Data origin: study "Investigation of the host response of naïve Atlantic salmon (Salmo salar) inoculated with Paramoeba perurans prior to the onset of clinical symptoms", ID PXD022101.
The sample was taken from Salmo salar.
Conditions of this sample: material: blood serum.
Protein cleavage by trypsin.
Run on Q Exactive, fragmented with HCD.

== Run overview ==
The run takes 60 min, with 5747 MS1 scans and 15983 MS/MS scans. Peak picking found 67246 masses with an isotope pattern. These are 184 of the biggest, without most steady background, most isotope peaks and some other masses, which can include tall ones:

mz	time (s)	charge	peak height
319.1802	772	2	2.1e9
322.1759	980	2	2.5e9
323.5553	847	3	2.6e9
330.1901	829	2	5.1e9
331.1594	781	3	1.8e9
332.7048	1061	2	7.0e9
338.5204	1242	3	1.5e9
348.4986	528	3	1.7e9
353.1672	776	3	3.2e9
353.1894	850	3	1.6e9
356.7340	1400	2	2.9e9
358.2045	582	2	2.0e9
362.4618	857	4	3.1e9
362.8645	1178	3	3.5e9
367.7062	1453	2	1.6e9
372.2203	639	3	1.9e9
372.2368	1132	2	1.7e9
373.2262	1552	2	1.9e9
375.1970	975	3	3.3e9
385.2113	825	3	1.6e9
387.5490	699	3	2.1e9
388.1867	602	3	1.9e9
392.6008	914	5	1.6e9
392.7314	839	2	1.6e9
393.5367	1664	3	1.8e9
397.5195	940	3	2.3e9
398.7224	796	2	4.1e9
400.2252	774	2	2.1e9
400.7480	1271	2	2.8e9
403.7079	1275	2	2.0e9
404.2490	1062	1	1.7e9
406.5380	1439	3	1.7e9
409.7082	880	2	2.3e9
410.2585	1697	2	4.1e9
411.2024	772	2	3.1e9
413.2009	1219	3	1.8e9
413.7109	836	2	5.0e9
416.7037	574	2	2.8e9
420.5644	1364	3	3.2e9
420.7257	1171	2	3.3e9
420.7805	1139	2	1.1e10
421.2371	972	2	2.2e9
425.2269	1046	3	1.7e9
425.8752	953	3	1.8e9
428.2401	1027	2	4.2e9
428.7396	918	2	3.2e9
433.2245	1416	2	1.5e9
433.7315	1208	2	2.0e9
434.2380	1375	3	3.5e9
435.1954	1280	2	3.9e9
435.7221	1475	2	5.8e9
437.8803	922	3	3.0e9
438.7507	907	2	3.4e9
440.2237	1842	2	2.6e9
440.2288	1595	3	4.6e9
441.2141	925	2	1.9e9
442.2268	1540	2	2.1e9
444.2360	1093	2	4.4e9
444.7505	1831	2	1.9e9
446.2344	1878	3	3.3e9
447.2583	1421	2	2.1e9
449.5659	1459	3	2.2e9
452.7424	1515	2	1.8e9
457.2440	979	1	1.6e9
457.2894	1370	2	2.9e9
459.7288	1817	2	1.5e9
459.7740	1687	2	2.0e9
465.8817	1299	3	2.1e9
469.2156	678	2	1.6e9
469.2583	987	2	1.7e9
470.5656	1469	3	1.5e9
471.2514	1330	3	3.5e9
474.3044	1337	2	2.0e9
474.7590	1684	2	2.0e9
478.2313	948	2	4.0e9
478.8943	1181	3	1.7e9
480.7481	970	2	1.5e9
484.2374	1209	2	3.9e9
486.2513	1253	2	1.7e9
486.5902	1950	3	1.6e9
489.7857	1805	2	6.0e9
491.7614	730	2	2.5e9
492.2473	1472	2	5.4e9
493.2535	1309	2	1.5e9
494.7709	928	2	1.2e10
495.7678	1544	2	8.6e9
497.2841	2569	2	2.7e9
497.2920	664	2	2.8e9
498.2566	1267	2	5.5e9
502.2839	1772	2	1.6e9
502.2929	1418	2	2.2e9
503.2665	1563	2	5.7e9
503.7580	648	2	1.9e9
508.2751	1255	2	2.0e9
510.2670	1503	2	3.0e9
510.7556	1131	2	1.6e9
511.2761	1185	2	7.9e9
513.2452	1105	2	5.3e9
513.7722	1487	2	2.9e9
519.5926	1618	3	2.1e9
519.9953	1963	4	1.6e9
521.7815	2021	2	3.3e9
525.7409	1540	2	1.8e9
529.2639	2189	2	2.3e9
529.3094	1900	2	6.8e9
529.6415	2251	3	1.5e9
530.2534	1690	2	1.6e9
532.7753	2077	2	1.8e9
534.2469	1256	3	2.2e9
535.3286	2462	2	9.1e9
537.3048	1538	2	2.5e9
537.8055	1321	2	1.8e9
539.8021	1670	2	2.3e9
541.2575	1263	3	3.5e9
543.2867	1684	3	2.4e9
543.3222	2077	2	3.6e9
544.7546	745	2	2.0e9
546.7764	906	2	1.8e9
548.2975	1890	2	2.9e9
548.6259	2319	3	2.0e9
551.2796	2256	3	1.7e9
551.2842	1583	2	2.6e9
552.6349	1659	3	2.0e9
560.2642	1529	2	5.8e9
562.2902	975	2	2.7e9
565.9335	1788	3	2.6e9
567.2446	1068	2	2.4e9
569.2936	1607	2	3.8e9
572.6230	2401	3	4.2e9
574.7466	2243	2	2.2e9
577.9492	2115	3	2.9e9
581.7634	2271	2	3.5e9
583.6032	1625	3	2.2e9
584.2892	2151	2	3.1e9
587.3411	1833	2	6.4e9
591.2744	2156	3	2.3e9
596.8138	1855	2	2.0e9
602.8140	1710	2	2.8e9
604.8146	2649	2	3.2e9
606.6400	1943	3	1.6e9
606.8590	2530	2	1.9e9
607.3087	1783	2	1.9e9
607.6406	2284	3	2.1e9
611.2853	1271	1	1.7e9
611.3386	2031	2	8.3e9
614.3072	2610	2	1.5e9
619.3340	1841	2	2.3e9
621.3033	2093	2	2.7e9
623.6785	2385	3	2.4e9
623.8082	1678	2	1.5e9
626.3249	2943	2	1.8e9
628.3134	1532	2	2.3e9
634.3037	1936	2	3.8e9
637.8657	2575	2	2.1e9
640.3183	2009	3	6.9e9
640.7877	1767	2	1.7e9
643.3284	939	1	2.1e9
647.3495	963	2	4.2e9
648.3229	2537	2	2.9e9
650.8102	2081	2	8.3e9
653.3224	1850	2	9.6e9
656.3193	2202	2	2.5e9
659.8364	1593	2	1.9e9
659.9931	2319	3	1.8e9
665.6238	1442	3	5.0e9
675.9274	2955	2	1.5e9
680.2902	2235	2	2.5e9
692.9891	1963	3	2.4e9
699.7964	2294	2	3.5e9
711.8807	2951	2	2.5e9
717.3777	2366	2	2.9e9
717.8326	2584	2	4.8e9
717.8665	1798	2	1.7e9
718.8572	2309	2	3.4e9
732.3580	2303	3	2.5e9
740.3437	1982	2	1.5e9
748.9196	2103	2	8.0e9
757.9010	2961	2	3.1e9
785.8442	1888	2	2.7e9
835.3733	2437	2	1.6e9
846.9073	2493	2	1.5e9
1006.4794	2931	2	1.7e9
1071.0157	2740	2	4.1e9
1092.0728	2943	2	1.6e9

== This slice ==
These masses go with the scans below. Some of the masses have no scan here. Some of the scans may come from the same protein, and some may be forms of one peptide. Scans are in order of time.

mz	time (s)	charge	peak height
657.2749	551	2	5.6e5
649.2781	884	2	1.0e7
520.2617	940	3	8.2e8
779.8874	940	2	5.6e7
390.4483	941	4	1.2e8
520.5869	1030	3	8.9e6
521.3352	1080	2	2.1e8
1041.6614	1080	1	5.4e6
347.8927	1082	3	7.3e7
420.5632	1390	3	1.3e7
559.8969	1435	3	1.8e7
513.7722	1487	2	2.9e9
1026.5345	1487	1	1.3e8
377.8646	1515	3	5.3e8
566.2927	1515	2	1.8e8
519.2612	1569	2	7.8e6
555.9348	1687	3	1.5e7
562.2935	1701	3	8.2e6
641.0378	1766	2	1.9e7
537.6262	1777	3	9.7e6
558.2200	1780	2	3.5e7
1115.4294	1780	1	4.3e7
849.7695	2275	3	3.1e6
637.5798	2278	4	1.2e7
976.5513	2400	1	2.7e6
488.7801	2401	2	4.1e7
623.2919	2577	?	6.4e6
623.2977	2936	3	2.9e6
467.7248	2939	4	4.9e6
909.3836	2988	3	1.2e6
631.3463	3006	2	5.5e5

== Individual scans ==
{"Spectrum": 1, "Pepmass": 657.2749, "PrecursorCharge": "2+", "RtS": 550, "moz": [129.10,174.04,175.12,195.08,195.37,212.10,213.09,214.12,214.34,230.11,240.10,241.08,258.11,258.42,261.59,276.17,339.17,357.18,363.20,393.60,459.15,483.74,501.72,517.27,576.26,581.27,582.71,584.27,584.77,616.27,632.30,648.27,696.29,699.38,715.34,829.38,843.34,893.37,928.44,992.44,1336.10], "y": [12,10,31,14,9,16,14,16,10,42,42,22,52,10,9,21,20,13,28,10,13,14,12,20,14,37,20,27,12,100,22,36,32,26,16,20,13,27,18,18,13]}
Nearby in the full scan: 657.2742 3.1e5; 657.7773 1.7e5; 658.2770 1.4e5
Matched peaks: y1 = 175.12 | internal VN = 214.12 | a2 = 230.11 | b2-H2O = 240.10 | b2-NH3 = 241.08 | b2 = 258.11 | y2 = 276.17 | b3-H2O = 339.17 | b3 = 357.18 | y3 = 363.20 | y5-CH4SO = 517.27 | y5 = 581.27 | y6-CH4SO = 632.30 | p-H2O^2 = 648.27 | y6 = 696.29 | y7 = 843.34
Candidates, best first:
#1 QEVNM[Oxidation]DAM[Oxidation]STR	almost certain

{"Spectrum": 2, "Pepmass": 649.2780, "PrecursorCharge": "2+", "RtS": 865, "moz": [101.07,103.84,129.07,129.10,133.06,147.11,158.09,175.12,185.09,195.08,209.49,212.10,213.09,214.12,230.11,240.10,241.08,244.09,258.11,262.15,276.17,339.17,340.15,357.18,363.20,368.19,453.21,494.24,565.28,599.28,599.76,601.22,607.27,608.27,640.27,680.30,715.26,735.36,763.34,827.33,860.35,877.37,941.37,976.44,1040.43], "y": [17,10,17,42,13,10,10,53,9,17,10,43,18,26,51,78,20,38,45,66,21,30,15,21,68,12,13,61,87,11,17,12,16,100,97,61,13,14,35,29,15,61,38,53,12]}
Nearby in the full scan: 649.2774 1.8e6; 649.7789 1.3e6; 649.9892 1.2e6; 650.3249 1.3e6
Compared with scan 1, this peptide measures about 15.99 Da lighter. The peaks in common include scan 1's b2, b3, y1, y2 and y3. Moved by the same mass: that scan's y5 to 565.28, y6 to 680.30, y7 to 827.33.
Matched peaks: a1 = 101.07 | y1-NH3 = 158.09 | y1 = 175.12 | internal VN = 214.12 | a2 = 230.11 | b2-H2O = 240.10 | b2-NH3 = 241.08 | b2 = 258.11 | y2 = 276.17 | b3-H2O = 339.17 | b3-NH3 = 340.15 | b3 = 357.18 | y3 = 363.20 | b4-H2O = 453.21 | y4 = 494.24 | y5 = 565.28 | b5-NH3 = 601.22 | p-H2O^2 = 640.27 | y6 = 680.30 | b6-H2O = 715.26 | y7-CH4SO = 763.34 | y7 = 827.33 | y8 = 941.37 | y9-CH4SO = 976.44 | y9 = 1040.43
Candidates, best first:
#1 QEVNM[Oxidation]DAMSTR	almost certain

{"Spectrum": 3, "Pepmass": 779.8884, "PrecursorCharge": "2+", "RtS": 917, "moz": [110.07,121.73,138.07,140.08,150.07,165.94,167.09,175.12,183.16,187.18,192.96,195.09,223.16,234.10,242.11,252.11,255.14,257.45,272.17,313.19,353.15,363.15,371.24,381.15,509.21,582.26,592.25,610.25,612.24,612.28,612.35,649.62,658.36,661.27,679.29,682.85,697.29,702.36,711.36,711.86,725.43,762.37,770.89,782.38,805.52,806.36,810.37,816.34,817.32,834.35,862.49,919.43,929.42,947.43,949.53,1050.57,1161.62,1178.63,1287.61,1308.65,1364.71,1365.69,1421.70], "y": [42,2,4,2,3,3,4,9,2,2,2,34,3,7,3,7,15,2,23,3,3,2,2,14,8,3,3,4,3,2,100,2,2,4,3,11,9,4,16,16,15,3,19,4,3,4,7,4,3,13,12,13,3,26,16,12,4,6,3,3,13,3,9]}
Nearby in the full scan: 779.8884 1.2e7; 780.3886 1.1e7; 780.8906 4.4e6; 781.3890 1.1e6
Matched peaks: immonium H = 110.07 | a2 = 167.09 | y1 = 175.12 | b2 = 195.09 | b3-H2O = 234.10 | internal PSG = 242.11 | b3 = 252.11 | y2-NH3 = 255.14 | y2 = 272.17 | b4-H2O = 363.15 | y3 = 371.24 | b4 = 381.15 | b5 = 509.21 | b6-H2O = 592.25 | b6 = 610.25 | y6 = 612.35 | b7-H2O = 679.29 | y13^2 = 682.85 | b7 = 697.29 | y14-H2O^2 = 702.36 | y14^2 = 711.36 | y14^2 isotope = 711.86 | y7 = 725.43 | p-H2O^2 = 770.89 | b8-H2O = 816.34 | b8-NH3 = 817.32 | b8 = 834.35 | y8 = 862.49 | a9 = 919.43 | b9-H2O = 929.42 | b9 = 947.43 | y9 = 949.53 | y10 = 1050.57 | y11-NH3 = 1161.62 | y11 = 1178.63 | b13 = 1287.61 | y13 = 1364.71 | y14 = 1421.70
Candidates, best first:
#1 HGGEQTSHIPSGVPR	almost certain

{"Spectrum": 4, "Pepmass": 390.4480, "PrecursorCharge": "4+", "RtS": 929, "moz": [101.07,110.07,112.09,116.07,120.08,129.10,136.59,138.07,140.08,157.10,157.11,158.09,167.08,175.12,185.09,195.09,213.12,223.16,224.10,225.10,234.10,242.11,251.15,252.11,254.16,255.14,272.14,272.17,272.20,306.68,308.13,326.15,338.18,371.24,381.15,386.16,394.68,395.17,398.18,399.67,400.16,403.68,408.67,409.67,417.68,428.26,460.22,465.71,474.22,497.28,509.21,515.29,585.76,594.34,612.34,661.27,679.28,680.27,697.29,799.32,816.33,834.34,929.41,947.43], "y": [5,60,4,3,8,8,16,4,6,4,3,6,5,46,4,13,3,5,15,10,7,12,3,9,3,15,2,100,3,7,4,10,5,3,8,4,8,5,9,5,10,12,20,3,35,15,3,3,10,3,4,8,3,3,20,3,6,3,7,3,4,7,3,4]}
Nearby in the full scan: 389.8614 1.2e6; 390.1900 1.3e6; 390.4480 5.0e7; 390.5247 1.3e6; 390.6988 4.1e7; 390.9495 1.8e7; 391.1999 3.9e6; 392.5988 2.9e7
Same neutral mass as scan 3, in a different charge state and at about the same time. Recurring here: that scan's b5, b7, b8, b9, y1, y2, y3 and y6.
Matched peaks: immonium Q = 101.07 | immonium H = 110.07 | immonium R-NH3 = 112.09 | internal GV-CO = 129.10 | y2^2 = 136.59 | internal GV = 157.10 | y1-H2O = 157.11 | y1-NH3 = 158.09 | internal PS-H2O = 167.08 | y1 = 175.12 | internal PS = 185.09 | b2 = 195.09 | internal HI-CO = 223.16 | internal PSG-H2O = 224.10 | internal SH = 225.10 | b3-H2O = 234.10 | internal PSG = 242.11 | internal HI = 251.15 | b3 = 252.11 | y2-H2O = 254.16 | y2-NH3 = 255.14 | y2 = 272.17 | y6^2 = 306.68 | internal TSH-H2O = 308.13 | internal TSH = 326.15 | internal SHI = 338.18 | y3 = 371.24 | b4 = 381.15 | b8-H2O^2 = 408.67 | b8^2 = 417.68 | y4 = 428.26 | b9-NH3^2 = 465.71 | b9^2 = 474.22 | y5-H2O = 497.28 | b5 = 509.21 | y5 = 515.29 | b12-H2O^2 = 585.76 | y6-H2O = 594.34 | y6 = 612.34 | b7-H2O = 679.28 | b7-NH3 = 680.27 | b7 = 697.29 | b8-H2O = 816.33 | b8 = 834.34 | b9-H2O = 929.41 | b9 = 947.43
Candidates, best first:
#1 HGGEQTSHIPSGVPR	almost certain

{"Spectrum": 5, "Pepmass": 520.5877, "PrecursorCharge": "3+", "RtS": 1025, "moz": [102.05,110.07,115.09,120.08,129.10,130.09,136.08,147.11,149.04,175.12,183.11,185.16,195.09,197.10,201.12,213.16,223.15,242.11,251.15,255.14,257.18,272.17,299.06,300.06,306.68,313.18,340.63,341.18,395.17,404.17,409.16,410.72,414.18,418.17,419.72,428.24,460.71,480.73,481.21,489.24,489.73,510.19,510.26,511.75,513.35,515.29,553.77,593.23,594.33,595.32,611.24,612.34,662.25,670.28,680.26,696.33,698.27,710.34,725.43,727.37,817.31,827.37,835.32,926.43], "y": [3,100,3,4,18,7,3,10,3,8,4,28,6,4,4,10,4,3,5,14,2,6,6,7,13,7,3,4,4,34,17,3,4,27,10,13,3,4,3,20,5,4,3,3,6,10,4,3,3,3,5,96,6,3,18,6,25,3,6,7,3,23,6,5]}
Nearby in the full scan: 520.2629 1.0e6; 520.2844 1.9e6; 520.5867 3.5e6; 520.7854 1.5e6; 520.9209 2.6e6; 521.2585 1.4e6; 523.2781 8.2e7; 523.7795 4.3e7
Relative to scan 4, the neutral mass is about 0.98 Da heavier. The peaks in common include scan 4's b2, y1, y2, y5, y6 and y6^2. Moved by the same mass, divided by the ion's charge: scan 4's b5 to 510.19, b7 to 698.27, b8 to 835.32, b8^2 to 418.17.
Matched peaks: immonium E = 102.05 | immonium H = 110.07 | y1 = 175.12 | b2 = 195.09 | internal HI-CO = 223.15 | internal PSG = 242.11 | internal HI = 251.15 | y2-NH3 = 255.14 | y2 = 272.17 | y6^2 = 306.68 | b7-H2O^2 = 340.63 | internal PSGV = 341.18 | b8-H2O^2 = 409.16 | b8^2 = 418.17 | b5 = 510.19 | y5 = 515.29 | b6-H2O = 593.23 | y6-H2O = 594.33 | y6-NH3 = 595.32 | b6 = 611.24 | y6 = 612.34 | a7 = 670.28 | b7-H2O = 680.26 | b7 = 698.27 | y7 = 725.43 | b8-H2O = 817.31 | b8 = 835.32
Candidates, best first:
#1 HGGEQ[Deamidated]TSHIPSGVPR	highly likely

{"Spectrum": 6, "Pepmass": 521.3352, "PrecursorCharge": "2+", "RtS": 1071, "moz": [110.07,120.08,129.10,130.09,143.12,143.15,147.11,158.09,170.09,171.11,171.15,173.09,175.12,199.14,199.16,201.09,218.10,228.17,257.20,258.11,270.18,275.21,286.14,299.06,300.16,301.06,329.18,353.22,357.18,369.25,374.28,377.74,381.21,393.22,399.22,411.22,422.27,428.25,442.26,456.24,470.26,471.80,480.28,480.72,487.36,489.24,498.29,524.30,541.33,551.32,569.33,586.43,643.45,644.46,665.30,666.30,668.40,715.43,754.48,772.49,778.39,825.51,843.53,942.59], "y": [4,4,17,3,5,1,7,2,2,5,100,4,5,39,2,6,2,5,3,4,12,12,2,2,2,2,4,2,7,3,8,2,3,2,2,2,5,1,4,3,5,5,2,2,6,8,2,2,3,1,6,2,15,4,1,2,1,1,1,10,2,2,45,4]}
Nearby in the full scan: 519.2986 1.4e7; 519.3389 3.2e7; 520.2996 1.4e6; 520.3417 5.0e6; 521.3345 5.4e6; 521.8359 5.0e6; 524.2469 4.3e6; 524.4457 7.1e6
Matched peaks: y1-H2O = 129.10 | y1-NH3 = 130.09 | internal VA-CO = 143.12 | y1 = 147.11 | internal VA = 171.11 | a2 = 171.15 | internal AE-CO = 173.09 | b2 = 199.14 | internal AE = 201.09 | internal VK = 228.17 | y2-H2O = 257.20 | internal AEG = 258.11 | b3 = 270.18 | y2 = 275.21 | internal EGV = 286.14 | internal VAE = 300.16 | internal VAEG = 357.18 | internal GVLV = 369.25 | y3 = 374.28 | y7-H2O^2 = 377.74 | b4-H2O = 381.21 | b4 = 399.22 | y8^2 = 422.27 | a5 = 428.25 | b5 = 456.24 | y9^2 = 471.80 | y4 = 487.36 | y5 = 586.43 | y6 = 643.45 | b7 = 668.40 | y7-H2O = 754.48 | y7 = 772.49 | y8-H2O = 825.51 | y8 = 843.53 | y9 = 942.59
Candidates, best first:
#1 VVAEGVLVKK	almost certain

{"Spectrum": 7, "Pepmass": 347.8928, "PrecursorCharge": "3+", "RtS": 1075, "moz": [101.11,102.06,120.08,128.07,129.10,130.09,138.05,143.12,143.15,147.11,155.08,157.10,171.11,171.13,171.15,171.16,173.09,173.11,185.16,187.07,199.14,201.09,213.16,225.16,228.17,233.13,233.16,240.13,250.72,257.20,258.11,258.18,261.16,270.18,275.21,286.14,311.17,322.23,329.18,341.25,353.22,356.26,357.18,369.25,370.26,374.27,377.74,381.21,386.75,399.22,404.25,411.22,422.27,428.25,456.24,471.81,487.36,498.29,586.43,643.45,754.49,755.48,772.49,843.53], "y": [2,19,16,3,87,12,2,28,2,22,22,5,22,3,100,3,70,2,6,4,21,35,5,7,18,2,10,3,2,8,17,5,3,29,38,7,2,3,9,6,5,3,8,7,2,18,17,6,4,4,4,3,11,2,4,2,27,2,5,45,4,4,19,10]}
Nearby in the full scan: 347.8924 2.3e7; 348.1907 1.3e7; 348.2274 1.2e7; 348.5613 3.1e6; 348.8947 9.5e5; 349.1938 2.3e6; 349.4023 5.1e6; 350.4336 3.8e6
The same neutral mass as scan 6, at another charge and at about the same time. The peaks in common include scan 6's y3, y4, y5, y6, y7, y8, y8^2 and y9^2.
Matched peaks: immonium K = 101.11 | immonium E = 102.06 | y1-H2O = 129.10 | y1-NH3 = 130.09 | internal VA-CO = 143.12 | y1 = 147.11 | internal GV = 157.10 | internal VA = 171.11 | a2 = 171.15 | internal AE-CO = 173.09 | internal VL-CO = 185.16 | internal EG = 187.07 | b2 = 199.14 | internal AE = 201.09 | internal VL = 213.16 | internal VK = 228.17 | y2-H2O = 257.20 | internal AEG = 258.11 | y2-NH3 = 258.18 | b3 = 270.18 | y2 = 275.21 | internal EGV = 286.14 | y6^2 = 322.23 | internal LVK = 341.25 | y3-H2O = 356.26 | internal VAEG = 357.18 | internal GVLV = 369.25 | y3 = 374.27 | y7-H2O^2 = 377.74 | b4-H2O = 381.21 | y7^2 = 386.75 | b4 = 399.22 | y8^2 = 422.27 | a5 = 428.25 | b5 = 456.24 | y9^2 = 471.81 | y4 = 487.36 | y5 = 586.43 | y6 = 643.45 | y7-H2O = 754.49 | y7 = 772.49 | y8 = 843.53
Candidates, best first:
#1 VVAEGVLVKK	almost certain

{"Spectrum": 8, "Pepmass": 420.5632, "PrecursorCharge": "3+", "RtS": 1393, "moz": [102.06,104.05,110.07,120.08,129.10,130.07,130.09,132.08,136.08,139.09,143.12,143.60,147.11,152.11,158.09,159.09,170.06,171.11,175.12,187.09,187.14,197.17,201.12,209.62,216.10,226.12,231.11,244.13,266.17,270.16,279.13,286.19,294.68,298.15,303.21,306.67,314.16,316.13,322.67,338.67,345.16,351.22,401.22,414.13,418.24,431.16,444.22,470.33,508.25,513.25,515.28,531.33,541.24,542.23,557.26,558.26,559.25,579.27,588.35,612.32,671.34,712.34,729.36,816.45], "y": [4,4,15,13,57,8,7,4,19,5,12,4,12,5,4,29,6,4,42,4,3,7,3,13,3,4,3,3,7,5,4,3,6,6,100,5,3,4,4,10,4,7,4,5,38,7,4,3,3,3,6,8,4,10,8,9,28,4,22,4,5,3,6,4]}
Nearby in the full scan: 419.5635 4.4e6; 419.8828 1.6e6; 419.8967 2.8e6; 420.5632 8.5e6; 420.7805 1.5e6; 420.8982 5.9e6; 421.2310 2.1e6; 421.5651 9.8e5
Matched peaks: immonium E = 102.06 | internal IG-CO = 143.12 | y2-NH3^2 = 143.60 | y2^2 = 152.11 | b2^2 = 158.09 | immonium W = 159.09 | internal IG = 171.11 | y1 = 175.12 | y3^2 = 209.62 | internal DK = 244.13 | y4^2 = 266.17 | y2-NH3 = 286.19 | y5^2 = 294.68 | b2-NH3 = 298.15 | y2 = 303.21 | internal WE = 316.13 | y6^2 = 351.22 | y3-NH3 = 401.22 | y3 = 418.24 | internal WED = 431.16 | b3 = 444.22 | y4 = 531.33 | b4-H2O = 541.24 | b4-NH3 = 542.23 | b4 = 559.25 | y5 = 588.35 | b6-NH3 = 712.34 | b6 = 729.36 | y7 = 816.45
Candidates, best first:
#1 KWEDIGLDKR	almost certain

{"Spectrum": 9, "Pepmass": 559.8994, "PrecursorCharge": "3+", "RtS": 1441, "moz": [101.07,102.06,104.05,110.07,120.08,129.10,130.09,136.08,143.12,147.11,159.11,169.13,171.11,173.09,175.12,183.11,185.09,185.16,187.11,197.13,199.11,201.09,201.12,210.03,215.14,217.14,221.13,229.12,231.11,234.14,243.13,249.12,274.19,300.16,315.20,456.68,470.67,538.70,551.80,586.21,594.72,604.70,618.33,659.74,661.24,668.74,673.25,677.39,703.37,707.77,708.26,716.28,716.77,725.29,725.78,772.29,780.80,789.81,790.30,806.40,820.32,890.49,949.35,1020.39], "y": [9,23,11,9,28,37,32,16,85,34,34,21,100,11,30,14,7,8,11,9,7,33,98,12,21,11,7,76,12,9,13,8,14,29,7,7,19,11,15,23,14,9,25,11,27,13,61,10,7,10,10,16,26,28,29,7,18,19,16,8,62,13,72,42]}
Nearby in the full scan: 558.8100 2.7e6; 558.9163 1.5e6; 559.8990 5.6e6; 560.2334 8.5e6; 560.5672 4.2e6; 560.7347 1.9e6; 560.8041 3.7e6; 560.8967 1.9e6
Matched peaks: immonium E = 102.06 | immonium M = 104.05 | y1-H2O = 129.10 | y1-NH3 = 130.09 | y1 = 147.11 | a2 = 201.12 | b2 = 229.12 | y2 = 234.14 | y10^2 = 538.70 | y11-NH3^2 = 594.72 | y12-H2O^2 = 659.74 | y12^2 = 668.74 | y13-H2O^2 = 716.28 | y13-NH3^2 = 716.77 | y13^2 = 725.29 | y14-H2O^2 = 780.80 | y14^2 = 789.81
Candidates, best first:
#1 VELMENGEVC[Carbamidomethyl]SSASK plus a potassium ion in place of a proton (+37.956 Da), site not determined	about even

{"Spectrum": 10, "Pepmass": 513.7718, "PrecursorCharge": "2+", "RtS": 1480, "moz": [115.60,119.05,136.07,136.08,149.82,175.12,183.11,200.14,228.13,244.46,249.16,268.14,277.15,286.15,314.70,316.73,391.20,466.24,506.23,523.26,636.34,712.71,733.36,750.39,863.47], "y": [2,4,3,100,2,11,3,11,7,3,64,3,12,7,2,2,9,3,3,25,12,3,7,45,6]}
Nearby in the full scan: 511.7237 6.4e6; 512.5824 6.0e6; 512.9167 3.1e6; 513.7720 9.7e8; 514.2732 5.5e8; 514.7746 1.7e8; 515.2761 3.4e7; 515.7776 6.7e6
Matched peaks: immonium Y = 136.08 | y1 = 175.12 | internal IN-CO = 200.14 | internal IN = 228.13 | a2 = 249.16 | b2 = 277.15 | y2-NH3 = 286.15 | b3 = 391.20 | y3 = 466.24 | y4-NH3 = 506.23 | y4 = 523.26 | y5 = 636.34 | y6-NH3 = 733.36 | y6 = 750.39 | y7 = 863.47
Candidates, best first:
#1 YINIGYQR	almost certain

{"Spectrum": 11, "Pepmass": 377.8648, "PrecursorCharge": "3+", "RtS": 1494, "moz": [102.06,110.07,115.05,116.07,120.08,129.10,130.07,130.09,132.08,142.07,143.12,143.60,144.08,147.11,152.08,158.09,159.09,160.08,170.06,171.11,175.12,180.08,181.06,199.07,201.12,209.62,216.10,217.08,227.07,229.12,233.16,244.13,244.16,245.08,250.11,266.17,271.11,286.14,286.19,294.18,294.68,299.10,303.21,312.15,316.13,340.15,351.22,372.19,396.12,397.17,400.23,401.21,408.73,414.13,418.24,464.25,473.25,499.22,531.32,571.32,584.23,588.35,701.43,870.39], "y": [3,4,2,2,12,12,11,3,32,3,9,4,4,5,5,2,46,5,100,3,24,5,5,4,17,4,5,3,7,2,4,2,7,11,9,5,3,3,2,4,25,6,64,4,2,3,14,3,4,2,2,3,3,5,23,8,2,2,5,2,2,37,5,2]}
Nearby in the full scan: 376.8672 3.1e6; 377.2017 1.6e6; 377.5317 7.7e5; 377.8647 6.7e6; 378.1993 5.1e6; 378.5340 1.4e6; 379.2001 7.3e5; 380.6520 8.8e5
Compared with scan 8, the neutral mass is about 128.10 Da lighter. The peaks in common include scan 8's y2, y3, y3^2, y4, y4^2, y5, y5^2 and y6^2. Shifted by that mass: that scan's b3 to 316.13 (b2 here).
Matched peaks: immonium E = 102.06 | internal IG-CO = 143.12 | y2-NH3^2 = 143.60 | y1-NH3 = 158.09 | immonium W = 159.09 | internal IG = 171.11 | y1 = 175.12 | internal DI-CO = 201.12 | y3^2 = 209.62 | internal ED-CO = 217.08 | internal ED-H2O = 227.07 | internal DI = 229.12 | internal DK = 244.13 | internal ED = 245.08 | y4^2 = 266.17 | internal DIG = 286.14 | y2-NH3 = 286.19 | y5^2 = 294.68 | y2 = 303.21 | b2 = 316.13 | y6^2 = 351.22 | p-NH3^3 = 372.19 | y3-H2O = 400.23 | y3-NH3 = 401.21 | y7^2 = 408.73 | y3 = 418.24 | y8-H2O^2 = 464.25 | y8^2 = 473.25 | y4 = 531.32 | y5-NH3 = 571.32 | y5 = 588.35 | y6 = 701.43
Candidates, best first:
#1 WEDIGLDKR	almost certain

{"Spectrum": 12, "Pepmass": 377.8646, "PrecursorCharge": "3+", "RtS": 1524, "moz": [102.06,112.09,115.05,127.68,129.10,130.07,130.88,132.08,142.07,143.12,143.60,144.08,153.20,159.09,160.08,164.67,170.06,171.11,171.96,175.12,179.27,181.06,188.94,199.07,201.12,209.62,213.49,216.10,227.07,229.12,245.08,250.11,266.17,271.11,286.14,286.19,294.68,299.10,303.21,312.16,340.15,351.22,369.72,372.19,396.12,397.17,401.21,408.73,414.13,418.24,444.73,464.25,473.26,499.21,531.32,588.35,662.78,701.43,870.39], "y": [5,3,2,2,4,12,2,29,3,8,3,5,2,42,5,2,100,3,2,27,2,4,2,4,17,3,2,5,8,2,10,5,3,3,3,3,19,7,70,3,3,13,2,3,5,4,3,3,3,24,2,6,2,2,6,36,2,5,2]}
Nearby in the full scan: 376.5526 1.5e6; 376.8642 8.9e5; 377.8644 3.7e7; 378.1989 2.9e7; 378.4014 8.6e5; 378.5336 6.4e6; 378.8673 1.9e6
Same precursor as scan 11. The peaks in common include scan 11's y3^2, y4, y4^2, y5, y5^2, y6, y6^2 and y7^2.
Matched peaks: immonium E = 102.06 | immonium R-NH3 = 112.09 | internal IG-CO = 143.12 | y2-NH3^2 = 143.60 | immonium W = 159.09 | internal IG = 171.11 | y1 = 175.12 | internal DI-CO = 201.12 | y3^2 = 209.62 | internal ED-H2O = 227.07 | internal DI = 229.12 | internal ED = 245.08 | y4^2 = 266.17 | internal DIG = 286.14 | y2-NH3 = 286.19 | y5^2 = 294.68 | y2 = 303.21 | y6^2 = 351.22 | p-NH3^3 = 372.19 | y3-NH3 = 401.21 | y7^2 = 408.73 | y3 = 418.24 | y8-H2O^2 = 464.25 | y4 = 531.32 | y5 = 588.35 | y6 = 701.43
Candidates, best first:
#1 WEDIGLDKR	almost certain

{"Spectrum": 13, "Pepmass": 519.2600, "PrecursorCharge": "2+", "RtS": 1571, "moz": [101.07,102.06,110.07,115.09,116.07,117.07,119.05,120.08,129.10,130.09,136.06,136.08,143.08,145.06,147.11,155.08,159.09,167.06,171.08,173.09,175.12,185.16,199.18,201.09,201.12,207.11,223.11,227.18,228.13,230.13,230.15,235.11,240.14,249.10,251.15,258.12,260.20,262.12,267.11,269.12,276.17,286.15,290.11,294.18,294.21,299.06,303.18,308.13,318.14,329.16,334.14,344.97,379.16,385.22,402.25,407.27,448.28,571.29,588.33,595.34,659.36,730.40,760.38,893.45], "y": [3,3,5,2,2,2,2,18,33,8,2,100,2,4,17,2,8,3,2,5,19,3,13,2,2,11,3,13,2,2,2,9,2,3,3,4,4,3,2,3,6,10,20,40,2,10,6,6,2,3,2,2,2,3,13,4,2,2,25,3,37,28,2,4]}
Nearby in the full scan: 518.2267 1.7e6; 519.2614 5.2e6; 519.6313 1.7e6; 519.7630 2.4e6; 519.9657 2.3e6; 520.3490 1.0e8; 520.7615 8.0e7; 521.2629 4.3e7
Matched peaks: immonium Q = 101.07 | internal AA-CO = 115.09 | a2 = 117.07 | immonium Y = 136.08 | internal AA = 143.08 | b2 = 145.06 | immonium W = 159.09 | y1 = 175.12 | internal YA-CO = 207.11 | internal VQ = 228.13 | internal AW-CO = 230.13 | internal YA = 235.11 | internal AW = 258.12 | y2-NH3 = 286.15 | b3-H2O = 290.11 | y2 = 303.18 | b3 = 308.13 | internal AAW = 329.16 | b4 = 379.16 | y3-NH3 = 385.22 | y3 = 402.25 | y4-NH3 = 571.29 | y4 = 588.33 | y5 = 659.36 | y6 = 730.40 | y7 = 893.45
Candidates, best first:
#1 GSYAAWVQR	almost certain

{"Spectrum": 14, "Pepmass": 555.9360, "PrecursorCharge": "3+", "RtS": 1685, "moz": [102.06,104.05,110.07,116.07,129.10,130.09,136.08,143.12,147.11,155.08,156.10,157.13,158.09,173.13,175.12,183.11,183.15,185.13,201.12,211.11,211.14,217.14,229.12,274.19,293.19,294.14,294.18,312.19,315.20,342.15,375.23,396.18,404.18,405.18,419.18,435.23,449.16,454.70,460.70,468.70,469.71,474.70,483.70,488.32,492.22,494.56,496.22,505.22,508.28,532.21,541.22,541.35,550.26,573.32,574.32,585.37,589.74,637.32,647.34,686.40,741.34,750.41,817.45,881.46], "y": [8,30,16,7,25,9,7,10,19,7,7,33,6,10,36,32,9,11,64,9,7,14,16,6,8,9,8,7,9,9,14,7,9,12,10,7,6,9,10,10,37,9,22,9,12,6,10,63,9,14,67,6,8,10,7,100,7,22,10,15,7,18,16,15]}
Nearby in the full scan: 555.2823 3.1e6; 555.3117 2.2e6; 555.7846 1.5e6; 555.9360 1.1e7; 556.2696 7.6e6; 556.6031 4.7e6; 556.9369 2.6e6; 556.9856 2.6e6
Matched peaks: -
Candidates, best first: no confident match

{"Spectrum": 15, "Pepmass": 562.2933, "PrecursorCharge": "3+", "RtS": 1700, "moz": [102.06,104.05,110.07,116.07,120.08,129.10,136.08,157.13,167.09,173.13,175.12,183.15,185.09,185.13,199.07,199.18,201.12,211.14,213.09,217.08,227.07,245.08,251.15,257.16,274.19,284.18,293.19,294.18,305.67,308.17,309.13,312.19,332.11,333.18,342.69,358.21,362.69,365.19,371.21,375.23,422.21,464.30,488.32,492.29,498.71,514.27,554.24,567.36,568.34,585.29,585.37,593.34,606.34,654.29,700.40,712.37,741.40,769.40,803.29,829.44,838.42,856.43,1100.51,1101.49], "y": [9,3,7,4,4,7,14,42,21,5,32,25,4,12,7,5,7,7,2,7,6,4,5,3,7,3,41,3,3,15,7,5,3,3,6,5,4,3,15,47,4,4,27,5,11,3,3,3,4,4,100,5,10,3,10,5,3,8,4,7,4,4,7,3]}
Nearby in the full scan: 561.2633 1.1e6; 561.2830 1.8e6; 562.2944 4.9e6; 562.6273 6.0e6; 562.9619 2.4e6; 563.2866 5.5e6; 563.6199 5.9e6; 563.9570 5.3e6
Matched peaks: immonium E = 102.06 | immonium H = 110.07 | immonium Y = 136.08 | a2 = 157.13 | internal TV-CO = 173.13 | y1 = 175.12 | internal PI-CO = 183.15 | internal DP-CO = 185.09 | b2 = 185.13 | internal SE-H2O = 199.07 | internal TV = 201.12 | internal PI = 211.14 | internal DP = 213.09 | internal SE = 217.08 | internal ED-H2O = 227.07 | internal ED = 245.08 | y2-NH3 = 257.16 | y2 = 274.19 | y5-H2O^2 = 284.18 | y5^2 = 293.19 | internal PIT-H2O = 294.18 | internal LH[Carbamidomethyl] = 308.17 | internal H[Carbamidomethyl]N = 309.13 | internal PIT = 312.19 | internal SED = 332.11 | y3-NH3 = 358.21 | y3 = 375.23 | internal LH[Carbamidomethyl]N = 422.21 | a4 = 464.30 | y4 = 488.32 | b4 = 492.29 | y5-H2O = 567.36 | y5-NH3 = 568.34 | y5 = 585.37 | b5 = 606.34 | y6 = 700.40 | a6 = 741.40 | b6 = 769.40 | y7 = 829.44 | b7-H2O = 838.42 | b7 = 856.43 | b9 = 1100.51
Candidates, best first:
#1 AILH[Carbamidomethyl]NYSEDPITVR	more likely than not
#2 [Carbamidomethyl]-AILHNYSEDPITVR	less likely
The site of the modification is ambiguous.

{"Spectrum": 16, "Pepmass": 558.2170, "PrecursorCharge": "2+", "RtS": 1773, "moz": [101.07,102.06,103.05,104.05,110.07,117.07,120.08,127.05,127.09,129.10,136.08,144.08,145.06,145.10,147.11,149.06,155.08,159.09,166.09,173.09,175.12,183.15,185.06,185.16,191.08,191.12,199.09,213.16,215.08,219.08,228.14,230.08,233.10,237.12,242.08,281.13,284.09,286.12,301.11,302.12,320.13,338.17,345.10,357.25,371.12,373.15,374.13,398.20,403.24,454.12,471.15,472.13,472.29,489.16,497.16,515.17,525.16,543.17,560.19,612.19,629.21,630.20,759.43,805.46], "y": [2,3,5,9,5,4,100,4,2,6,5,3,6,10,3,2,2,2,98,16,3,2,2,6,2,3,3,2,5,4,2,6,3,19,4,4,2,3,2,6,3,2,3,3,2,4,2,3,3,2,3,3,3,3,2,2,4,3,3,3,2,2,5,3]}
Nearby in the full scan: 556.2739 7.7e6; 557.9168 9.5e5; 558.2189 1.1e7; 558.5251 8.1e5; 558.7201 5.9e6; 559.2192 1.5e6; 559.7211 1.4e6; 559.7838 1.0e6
Matched peaks: immonium M = 104.05 | a2 = 117.07 | immonium F = 120.08 | b2-H2O = 127.05 | b2 = 145.06 | internal TA-CO = 145.10 | internal TA-H2O = 155.08 | y1 = 166.09 | internal TA = 173.09 | internal SM-CO = 191.08 | internal MT-H2O = 215.08 | internal SM = 219.08 | internal DN = 230.08 | internal MT = 233.10 | y2 = 237.12 | b3-H2O = 242.08 | internal NDA = 301.11 | internal SMT-H2O = 302.12 | internal SMT = 320.13 | y3 = 338.17 | internal DND = 345.10 | b4 = 374.13 | b5-H2O = 471.15 | b5-NH3 = 472.13 | b5 = 489.16 | b6-NH3 = 543.17 | b6 = 560.19 | b7-H2O = 629.21 | b7-NH3 = 630.20
Candidates, best first:
#1 GSDNDASMTAF	almost certain

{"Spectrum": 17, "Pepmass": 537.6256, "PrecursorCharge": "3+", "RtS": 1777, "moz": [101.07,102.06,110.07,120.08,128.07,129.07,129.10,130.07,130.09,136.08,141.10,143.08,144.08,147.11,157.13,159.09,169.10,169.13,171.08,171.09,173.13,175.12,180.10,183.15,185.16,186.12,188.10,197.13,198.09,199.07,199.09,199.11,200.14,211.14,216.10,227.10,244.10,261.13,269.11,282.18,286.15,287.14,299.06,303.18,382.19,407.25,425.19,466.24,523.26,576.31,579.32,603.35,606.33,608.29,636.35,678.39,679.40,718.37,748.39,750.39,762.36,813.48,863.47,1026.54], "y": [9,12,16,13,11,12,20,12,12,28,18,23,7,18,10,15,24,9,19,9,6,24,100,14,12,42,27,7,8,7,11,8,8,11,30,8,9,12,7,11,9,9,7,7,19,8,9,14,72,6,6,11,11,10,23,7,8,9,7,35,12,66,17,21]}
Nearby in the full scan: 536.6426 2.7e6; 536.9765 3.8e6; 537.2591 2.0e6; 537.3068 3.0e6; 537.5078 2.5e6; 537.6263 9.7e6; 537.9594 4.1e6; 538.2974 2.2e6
Compared with scan 10, this peptide measures about 584.33 Da heavier. The peaks in common include scan 10's y1, y3, y4, y5, y6 and y7.
Matched peaks: immonium Q = 101.07 | immonium Y = 136.08 | y1 = 175.12 | a2 = 188.10 | b2-H2O = 198.09 | b2-NH3 = 199.07 | b2 = 216.10 | y2-NH3 = 286.15 | b3 = 287.14 | y2 = 303.18 | y3 = 466.24 | y4 = 523.26 | internal K[Carbamidomethyl]YIN = 576.31 | y9^2 = 606.33 | y5 = 636.35 | b6 = 748.39 | y6 = 750.39 | y7 = 863.47 | y8 = 1026.54
Candidates, best first:
#1 NTAIK[Carbamidomethyl]YINIGYQR	highly likely

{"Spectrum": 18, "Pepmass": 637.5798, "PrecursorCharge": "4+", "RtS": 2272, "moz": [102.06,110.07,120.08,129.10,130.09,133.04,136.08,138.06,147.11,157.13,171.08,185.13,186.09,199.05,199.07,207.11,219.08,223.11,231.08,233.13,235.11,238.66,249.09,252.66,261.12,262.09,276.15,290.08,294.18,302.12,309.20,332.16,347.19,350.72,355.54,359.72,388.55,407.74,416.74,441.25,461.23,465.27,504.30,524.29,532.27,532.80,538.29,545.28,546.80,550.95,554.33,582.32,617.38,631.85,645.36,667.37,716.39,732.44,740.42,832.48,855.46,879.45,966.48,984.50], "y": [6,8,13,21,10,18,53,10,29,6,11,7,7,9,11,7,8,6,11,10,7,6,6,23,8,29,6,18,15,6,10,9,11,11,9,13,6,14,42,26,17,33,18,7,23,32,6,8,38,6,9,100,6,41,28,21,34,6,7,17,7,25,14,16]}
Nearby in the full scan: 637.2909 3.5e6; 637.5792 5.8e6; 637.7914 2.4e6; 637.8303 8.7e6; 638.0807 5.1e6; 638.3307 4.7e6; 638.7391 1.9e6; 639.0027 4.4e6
Matched peaks: immonium E = 102.06 | immonium H = 110.07 | y1-H2O = 129.10 | y1-NH3 = 130.09 | immonium Y = 136.08 | y1 = 147.11 | internal AL-CO = 157.13 | internal AL = 185.13 | internal AN = 186.09 | internal YA-CO = 207.11 | internal AM[Oxidation] = 219.08 | internal M[Oxidation]T-H2O = 231.08 | internal PY-CO = 233.13 | internal YA = 235.11 | internal M[Oxidation]T = 249.09 | b4^2 = 252.66 | internal PY = 261.12 | y2 = 276.15 | b5^2 = 309.20 | internal PYA = 332.16 | y3 = 347.19 | b6-H2O^2 = 350.72 | b6^2 = 359.72 | b10^3 = 388.55 | b7-H2O^2 = 407.74 | b7^2 = 416.74 | y4 = 461.23 | b8^2 = 465.27 | b4 = 504.30 | y5 = 532.27 | b9-NH3^2 = 538.29 | b9^2 = 546.80 | b10^2 = 582.32 | b5 = 617.38 | b11^2 = 631.85 | y6 = 645.36 | b12^2 = 667.37 | y7 = 716.39 | b7 = 832.48 | y8 = 879.45 | y9 = 966.48
Candidates, best first:
#1 RLPHLTNPYAVAM[Oxidation]TSYALANAEK	almost certain

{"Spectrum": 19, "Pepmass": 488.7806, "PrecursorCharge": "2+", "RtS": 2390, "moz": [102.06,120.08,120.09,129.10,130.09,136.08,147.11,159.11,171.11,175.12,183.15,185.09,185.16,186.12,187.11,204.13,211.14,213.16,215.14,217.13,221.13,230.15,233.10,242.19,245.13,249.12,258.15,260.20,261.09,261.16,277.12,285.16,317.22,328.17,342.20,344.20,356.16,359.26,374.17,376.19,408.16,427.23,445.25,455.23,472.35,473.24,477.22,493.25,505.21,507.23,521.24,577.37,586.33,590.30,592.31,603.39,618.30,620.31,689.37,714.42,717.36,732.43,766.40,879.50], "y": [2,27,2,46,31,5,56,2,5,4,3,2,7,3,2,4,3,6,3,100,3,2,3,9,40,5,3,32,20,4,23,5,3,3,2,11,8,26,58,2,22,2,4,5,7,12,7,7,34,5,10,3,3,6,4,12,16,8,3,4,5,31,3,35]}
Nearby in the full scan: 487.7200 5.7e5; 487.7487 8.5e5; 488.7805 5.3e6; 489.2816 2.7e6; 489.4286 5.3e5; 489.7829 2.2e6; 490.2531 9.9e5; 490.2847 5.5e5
Matched peaks: immonium E = 102.06 | immonium F = 120.08 | y1-H2O = 129.10 | y1-NH3 = 130.09 | y1 = 147.11 | internal IV-CO = 185.16 | internal IV = 213.16 | a2 = 217.13 | internal EM-CO = 233.10 | y2-H2O = 242.19 | b2 = 245.13 | internal FE-CO = 249.12 | y2 = 260.20 | internal EM = 261.09 | internal FE = 277.12 | internal MIV = 344.20 | b3-H2O = 356.16 | y3 = 359.26 | b3 = 374.17 | internal FEM = 408.16 | y4 = 472.35 | internal EMIV = 473.24 | a4 = 477.22 | b4 = 505.21 | internal FEMI = 521.24 | a5 = 590.30 | y5 = 603.39 | b5 = 618.30 | a6 = 689.37 | y6-H2O = 714.42 | b6 = 717.36 | y6 = 732.43 | y7 = 879.50
Candidates, best first:
#1 PFEMIVLK	almost certain

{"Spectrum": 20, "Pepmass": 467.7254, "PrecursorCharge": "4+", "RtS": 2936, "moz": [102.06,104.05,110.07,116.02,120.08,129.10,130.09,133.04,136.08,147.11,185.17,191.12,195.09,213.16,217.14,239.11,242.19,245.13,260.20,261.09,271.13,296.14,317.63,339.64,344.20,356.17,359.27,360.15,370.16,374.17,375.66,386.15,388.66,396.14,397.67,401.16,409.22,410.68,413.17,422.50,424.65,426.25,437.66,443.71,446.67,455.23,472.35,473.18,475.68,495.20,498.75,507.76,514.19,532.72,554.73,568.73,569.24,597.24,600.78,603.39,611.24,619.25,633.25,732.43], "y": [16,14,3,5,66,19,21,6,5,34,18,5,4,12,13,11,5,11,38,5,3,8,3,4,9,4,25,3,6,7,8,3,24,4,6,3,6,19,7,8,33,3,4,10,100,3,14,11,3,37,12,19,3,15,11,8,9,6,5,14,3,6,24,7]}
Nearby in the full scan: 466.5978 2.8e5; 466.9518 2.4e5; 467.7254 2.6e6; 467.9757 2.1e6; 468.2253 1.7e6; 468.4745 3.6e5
Against scan 19, this peptide measures about 891.33 Da heavier. Recurring here: that scan's y1, y2, y3, y4, y5 and y6.
Matched peaks: immonium E = 102.06 | immonium M = 104.05 | immonium H = 110.07 | immonium F = 120.08 | y1-H2O = 129.10 | y1-NH3 = 130.09 | immonium C(cam) = 133.04 | y1 = 147.11 | internal IV-CO = 185.17 | internal HG = 195.09 | internal IV = 213.16 | internal MI-CO = 217.14 | b2 = 239.11 | y2-H2O = 242.19 | internal MI = 245.13 | y2 = 260.20 | internal EM = 261.09 | b3 = 296.14 | internal MIV = 344.20 | y3 = 359.27 | internal PFE = 374.17 | b4 = 409.22 | b8-H2O^2 = 437.66 | b8^2 = 446.67 | y4 = 472.35 | b9^2 = 495.20 | b10^2 = 568.73 | b5 = 569.24 | y10^2 = 600.78 | y5 = 603.39 | b11^2 = 633.25 | y6 = 732.43
Candidates, best first:
#1 THGIC[Carbamidomethyl]VADPFEMIVLK with a potassium ion in place of a proton (+37.956 Da) (unlocalised)	highly likely

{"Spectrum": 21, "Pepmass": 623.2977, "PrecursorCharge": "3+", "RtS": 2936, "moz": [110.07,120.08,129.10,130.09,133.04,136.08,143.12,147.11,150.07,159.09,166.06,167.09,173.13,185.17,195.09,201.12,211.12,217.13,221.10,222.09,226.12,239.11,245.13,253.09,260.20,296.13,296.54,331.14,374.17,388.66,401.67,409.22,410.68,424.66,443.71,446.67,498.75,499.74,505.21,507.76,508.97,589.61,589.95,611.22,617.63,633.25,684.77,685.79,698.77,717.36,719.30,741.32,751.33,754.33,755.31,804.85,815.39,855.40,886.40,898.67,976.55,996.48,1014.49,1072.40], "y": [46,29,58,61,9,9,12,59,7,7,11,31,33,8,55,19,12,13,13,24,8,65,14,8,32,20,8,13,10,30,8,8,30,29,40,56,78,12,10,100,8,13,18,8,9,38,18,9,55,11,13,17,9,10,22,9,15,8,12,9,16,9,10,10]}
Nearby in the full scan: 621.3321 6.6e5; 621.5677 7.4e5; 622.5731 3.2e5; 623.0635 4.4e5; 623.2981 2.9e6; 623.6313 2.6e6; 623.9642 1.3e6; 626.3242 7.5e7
The same neutral mass as scan 20, at another charge and at about the same time. Shared peaks include that scan's b2, b3, b4, b8^2, b11^2, y1 and y2.
Matched peaks: immonium H = 110.07 | immonium F = 120.08 | y1-H2O = 129.10 | y1-NH3 = 130.09 | immonium C(cam) = 133.04 | y1 = 147.11 | a2 = 211.12 | b2-H2O = 221.10 | b2 = 239.11 | y2 = 260.20 | b3 = 296.13 | internal GIC[Carbamidomethyl] = 331.14 | internal PFE = 374.17 | b4 = 409.22 | b8^2 = 446.67 | internal PFEM = 505.21 | y15^3 = 589.61 | y15^3 isotope = 589.95 | p-NH3^3 = 617.63 | b11^2 = 633.25 | b12^2 = 698.77 | b13^2 = 755.31 | b14^2 = 804.85 | y14^2 = 815.39 | y8 = 976.55
Candidates, best first:
#1 THGIC[Carbamidomethyl]VADPFEMIVLK with a potassium ion in place of a proton (+37.956 Da); the site is not settled	highly likely

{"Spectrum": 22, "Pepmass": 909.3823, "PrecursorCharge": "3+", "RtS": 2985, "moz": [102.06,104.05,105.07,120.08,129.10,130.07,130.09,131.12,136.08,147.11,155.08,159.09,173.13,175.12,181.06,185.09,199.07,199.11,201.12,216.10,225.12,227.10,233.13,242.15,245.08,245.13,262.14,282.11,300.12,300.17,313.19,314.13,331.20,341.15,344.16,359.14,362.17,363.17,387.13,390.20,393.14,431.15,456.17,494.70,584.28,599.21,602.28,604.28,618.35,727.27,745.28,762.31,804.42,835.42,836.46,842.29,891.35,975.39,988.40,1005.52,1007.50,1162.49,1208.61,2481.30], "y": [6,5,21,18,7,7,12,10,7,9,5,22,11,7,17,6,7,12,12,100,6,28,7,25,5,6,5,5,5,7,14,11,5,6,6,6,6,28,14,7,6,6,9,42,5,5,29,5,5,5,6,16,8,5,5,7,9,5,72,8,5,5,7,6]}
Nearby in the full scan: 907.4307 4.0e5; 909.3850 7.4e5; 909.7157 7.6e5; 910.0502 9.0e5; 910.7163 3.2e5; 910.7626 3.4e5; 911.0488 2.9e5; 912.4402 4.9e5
Matched peaks: immonium E = 102.06 | immonium M = 104.05 | immonium F = 120.08 | y1-H2O = 129.10 | y1-NH3 = 130.09 | y1 = 147.11 | immonium W = 159.09 | b2-NH3 = 199.07 | internal PE-CO = 199.11 | b2 = 216.10 | internal PE = 227.10 | internal ED = 245.08 | internal FP = 245.13 | y2 = 262.14 | internal PES = 314.13 | internal PDQ = 341.15 | b3 = 363.17 | internal PEC[Carbamidomethyl] = 387.13 | y3 = 390.20 | internal WED = 431.15 | internal PDQD = 456.17 | y8^2 = 494.70 | y5 = 602.28 | internal PEC[Carbamidomethyl]PDQ = 727.27 | y6-NH3 = 745.28 | y6 = 762.31 | y7 = 891.35 | y8 = 988.40
Candidates, best first:
#1 SQFPESWMWEDTTLPEC[Carbamidomethyl]PDQDK	highly likely

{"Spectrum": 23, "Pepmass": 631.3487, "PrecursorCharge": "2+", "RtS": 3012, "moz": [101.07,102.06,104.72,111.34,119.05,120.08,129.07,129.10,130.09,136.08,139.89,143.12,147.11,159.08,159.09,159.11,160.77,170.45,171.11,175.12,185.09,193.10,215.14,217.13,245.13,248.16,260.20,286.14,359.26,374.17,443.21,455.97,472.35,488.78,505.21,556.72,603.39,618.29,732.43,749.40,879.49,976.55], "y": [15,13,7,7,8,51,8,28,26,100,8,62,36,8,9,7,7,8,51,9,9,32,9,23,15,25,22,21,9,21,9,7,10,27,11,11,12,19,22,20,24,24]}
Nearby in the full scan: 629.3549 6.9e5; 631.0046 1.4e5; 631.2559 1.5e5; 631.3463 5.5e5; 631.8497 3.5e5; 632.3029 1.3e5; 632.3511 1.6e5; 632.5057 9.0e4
Relative to scan 19, this peptide measures about 285.14 Da heavier. The peaks in common include scan 19's y1, y2, y3, y4, y5, y6 and y7.
Matched peaks: immonium E = 102.06 | immonium F = 120.08 | y1-H2O = 129.10 | y1-NH3 = 130.09 | a2 = 143.12 | y1 = 147.11 | b2 = 171.11 | internal PF-CO = 217.13 | internal PF = 245.13 | y2 = 260.20 | b3 = 286.14 | y3 = 359.26 | internal PFE = 374.17 | y4 = 472.35 | y8^2 = 488.78 | internal PFEM = 505.21 | y5 = 603.39 | internal PFEMI = 618.29 | y6 = 732.43 | y7 = 879.49 | y8 = 976.55
Candidates, best first:
#1 VADPFEMIVLK	almost certain

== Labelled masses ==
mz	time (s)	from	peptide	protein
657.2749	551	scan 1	QEVNM[Oxidation]DAM[Oxidation]STR	Complement C3 (A0A1S3QRL5)
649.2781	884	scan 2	QEVNM[Oxidation]DAMSTR	Complement C3 (A0A1S3QRL5)
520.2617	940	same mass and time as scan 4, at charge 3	HGGEQTSHIPSGVPR	Complement C3 (A0A1S3QRL5)
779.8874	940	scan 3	HGGEQTSHIPSGVPR	Complement C3 (A0A1S3QRL5)
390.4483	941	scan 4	HGGEQTSHIPSGVPR	Complement C3 (A0A1S3QRL5)
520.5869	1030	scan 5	HGGEQ[Deamidated]TSHIPSGVPR	Complement C3 (A0A1S3QRL5)
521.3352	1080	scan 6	VVAEGVLVKK	Complement C3 (A0A1S3QRL5)
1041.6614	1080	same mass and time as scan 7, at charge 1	VVAEGVLVKK	Complement C3 (A0A1S3QRL5)
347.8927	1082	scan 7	VVAEGVLVKK	Complement C3 (A0A1S3QRL5)
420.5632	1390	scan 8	KWEDIGLDKR	Complement C3 (A0A1S3QRL5)
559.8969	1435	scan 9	VELMENGEVC[Carbamidomethyl]SSASK, carrying a potassium ion in place of a proton (+37.956 Da) at an undetermined site (only a guess)	Complement C3 (A0A1S3QRL5), if the peptide is right
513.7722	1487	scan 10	YINIGYQR	Complement C3 (A0A1S3QRL5)
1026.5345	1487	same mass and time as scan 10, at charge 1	YINIGYQR	Complement C3 (A0A1S3QRL5)
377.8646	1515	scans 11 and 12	WEDIGLDKR	Complement C3 (A0A1S3QRL5)
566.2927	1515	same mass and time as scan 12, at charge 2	WEDIGLDKR	Complement C3 (A0A1S3QRL5)
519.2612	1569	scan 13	GSYAAWVQR	Complement C3 (A0A1S3QRL5)
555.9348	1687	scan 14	unassigned	-
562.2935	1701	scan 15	AILH[Carbamidomethyl]NYSEDPITVR (uncertain)	Complement C3 (A0A1S3QRL5), if the peptide is right
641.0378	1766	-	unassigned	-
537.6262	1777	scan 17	NTAIK[Carbamidomethyl]YINIGYQR	Complement C3 (A0A1S3QRL5)
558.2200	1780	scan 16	GSDNDASMTAF	Complement C3 (A0A1S3QRL5)
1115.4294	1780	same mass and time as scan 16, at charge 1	GSDNDASMTAF	Complement C3 (A0A1S3QRL5)
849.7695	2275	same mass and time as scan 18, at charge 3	RLPHLTNPYAVAM[Oxidation]TSYALANAEK	Complement C3 (A0A1S3QRL5)
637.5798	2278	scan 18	RLPHLTNPYAVAM[Oxidation]TSYALANAEK	Complement C3 (A0A1S3QRL5)
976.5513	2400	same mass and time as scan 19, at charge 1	PFEMIVLK	Complement C3 (A0A1S3QRL5)
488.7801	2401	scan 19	PFEMIVLK	Complement C3 (A0A1S3QRL5)
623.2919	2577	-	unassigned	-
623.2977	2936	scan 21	THGIC[Carbamidomethyl]VADPFEMIVLK plus a potassium ion in place of a proton (+37.956 Da), site not determined	Complement C3 (A0A1S3QRL5)
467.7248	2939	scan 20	THGIC[Carbamidomethyl]VADPFEMIVLK and a potassium ion in place of a proton (+37.956 Da), position not fixed by the fragments	Complement C3 (A0A1S3QRL5)
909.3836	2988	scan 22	SQFPESWMWEDTTLPEC[Carbamidomethyl]PDQDK	Complement C3 (A0A1S3QRL5)
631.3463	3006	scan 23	VADPFEMIVLK	Complement C3 (A0A1S3QRL5)

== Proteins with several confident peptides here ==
- Scans 1, 2, 3, 4, 5, 6, 7, 8, 10, 11, 12, 13, 16, 17, 18, 19, 20, 21, 22 and 23: 14 peptides of Complement C3 (LOC106595495, A0A1S3QRL5). These scans cover residues 766-787, 817-832, 888-898, 935-944, 955-969, 1035-1057, 1066-1074, 1137-1147 and 1180-1202 of its 1664 residues. Scans 9 and 15 may belong here too.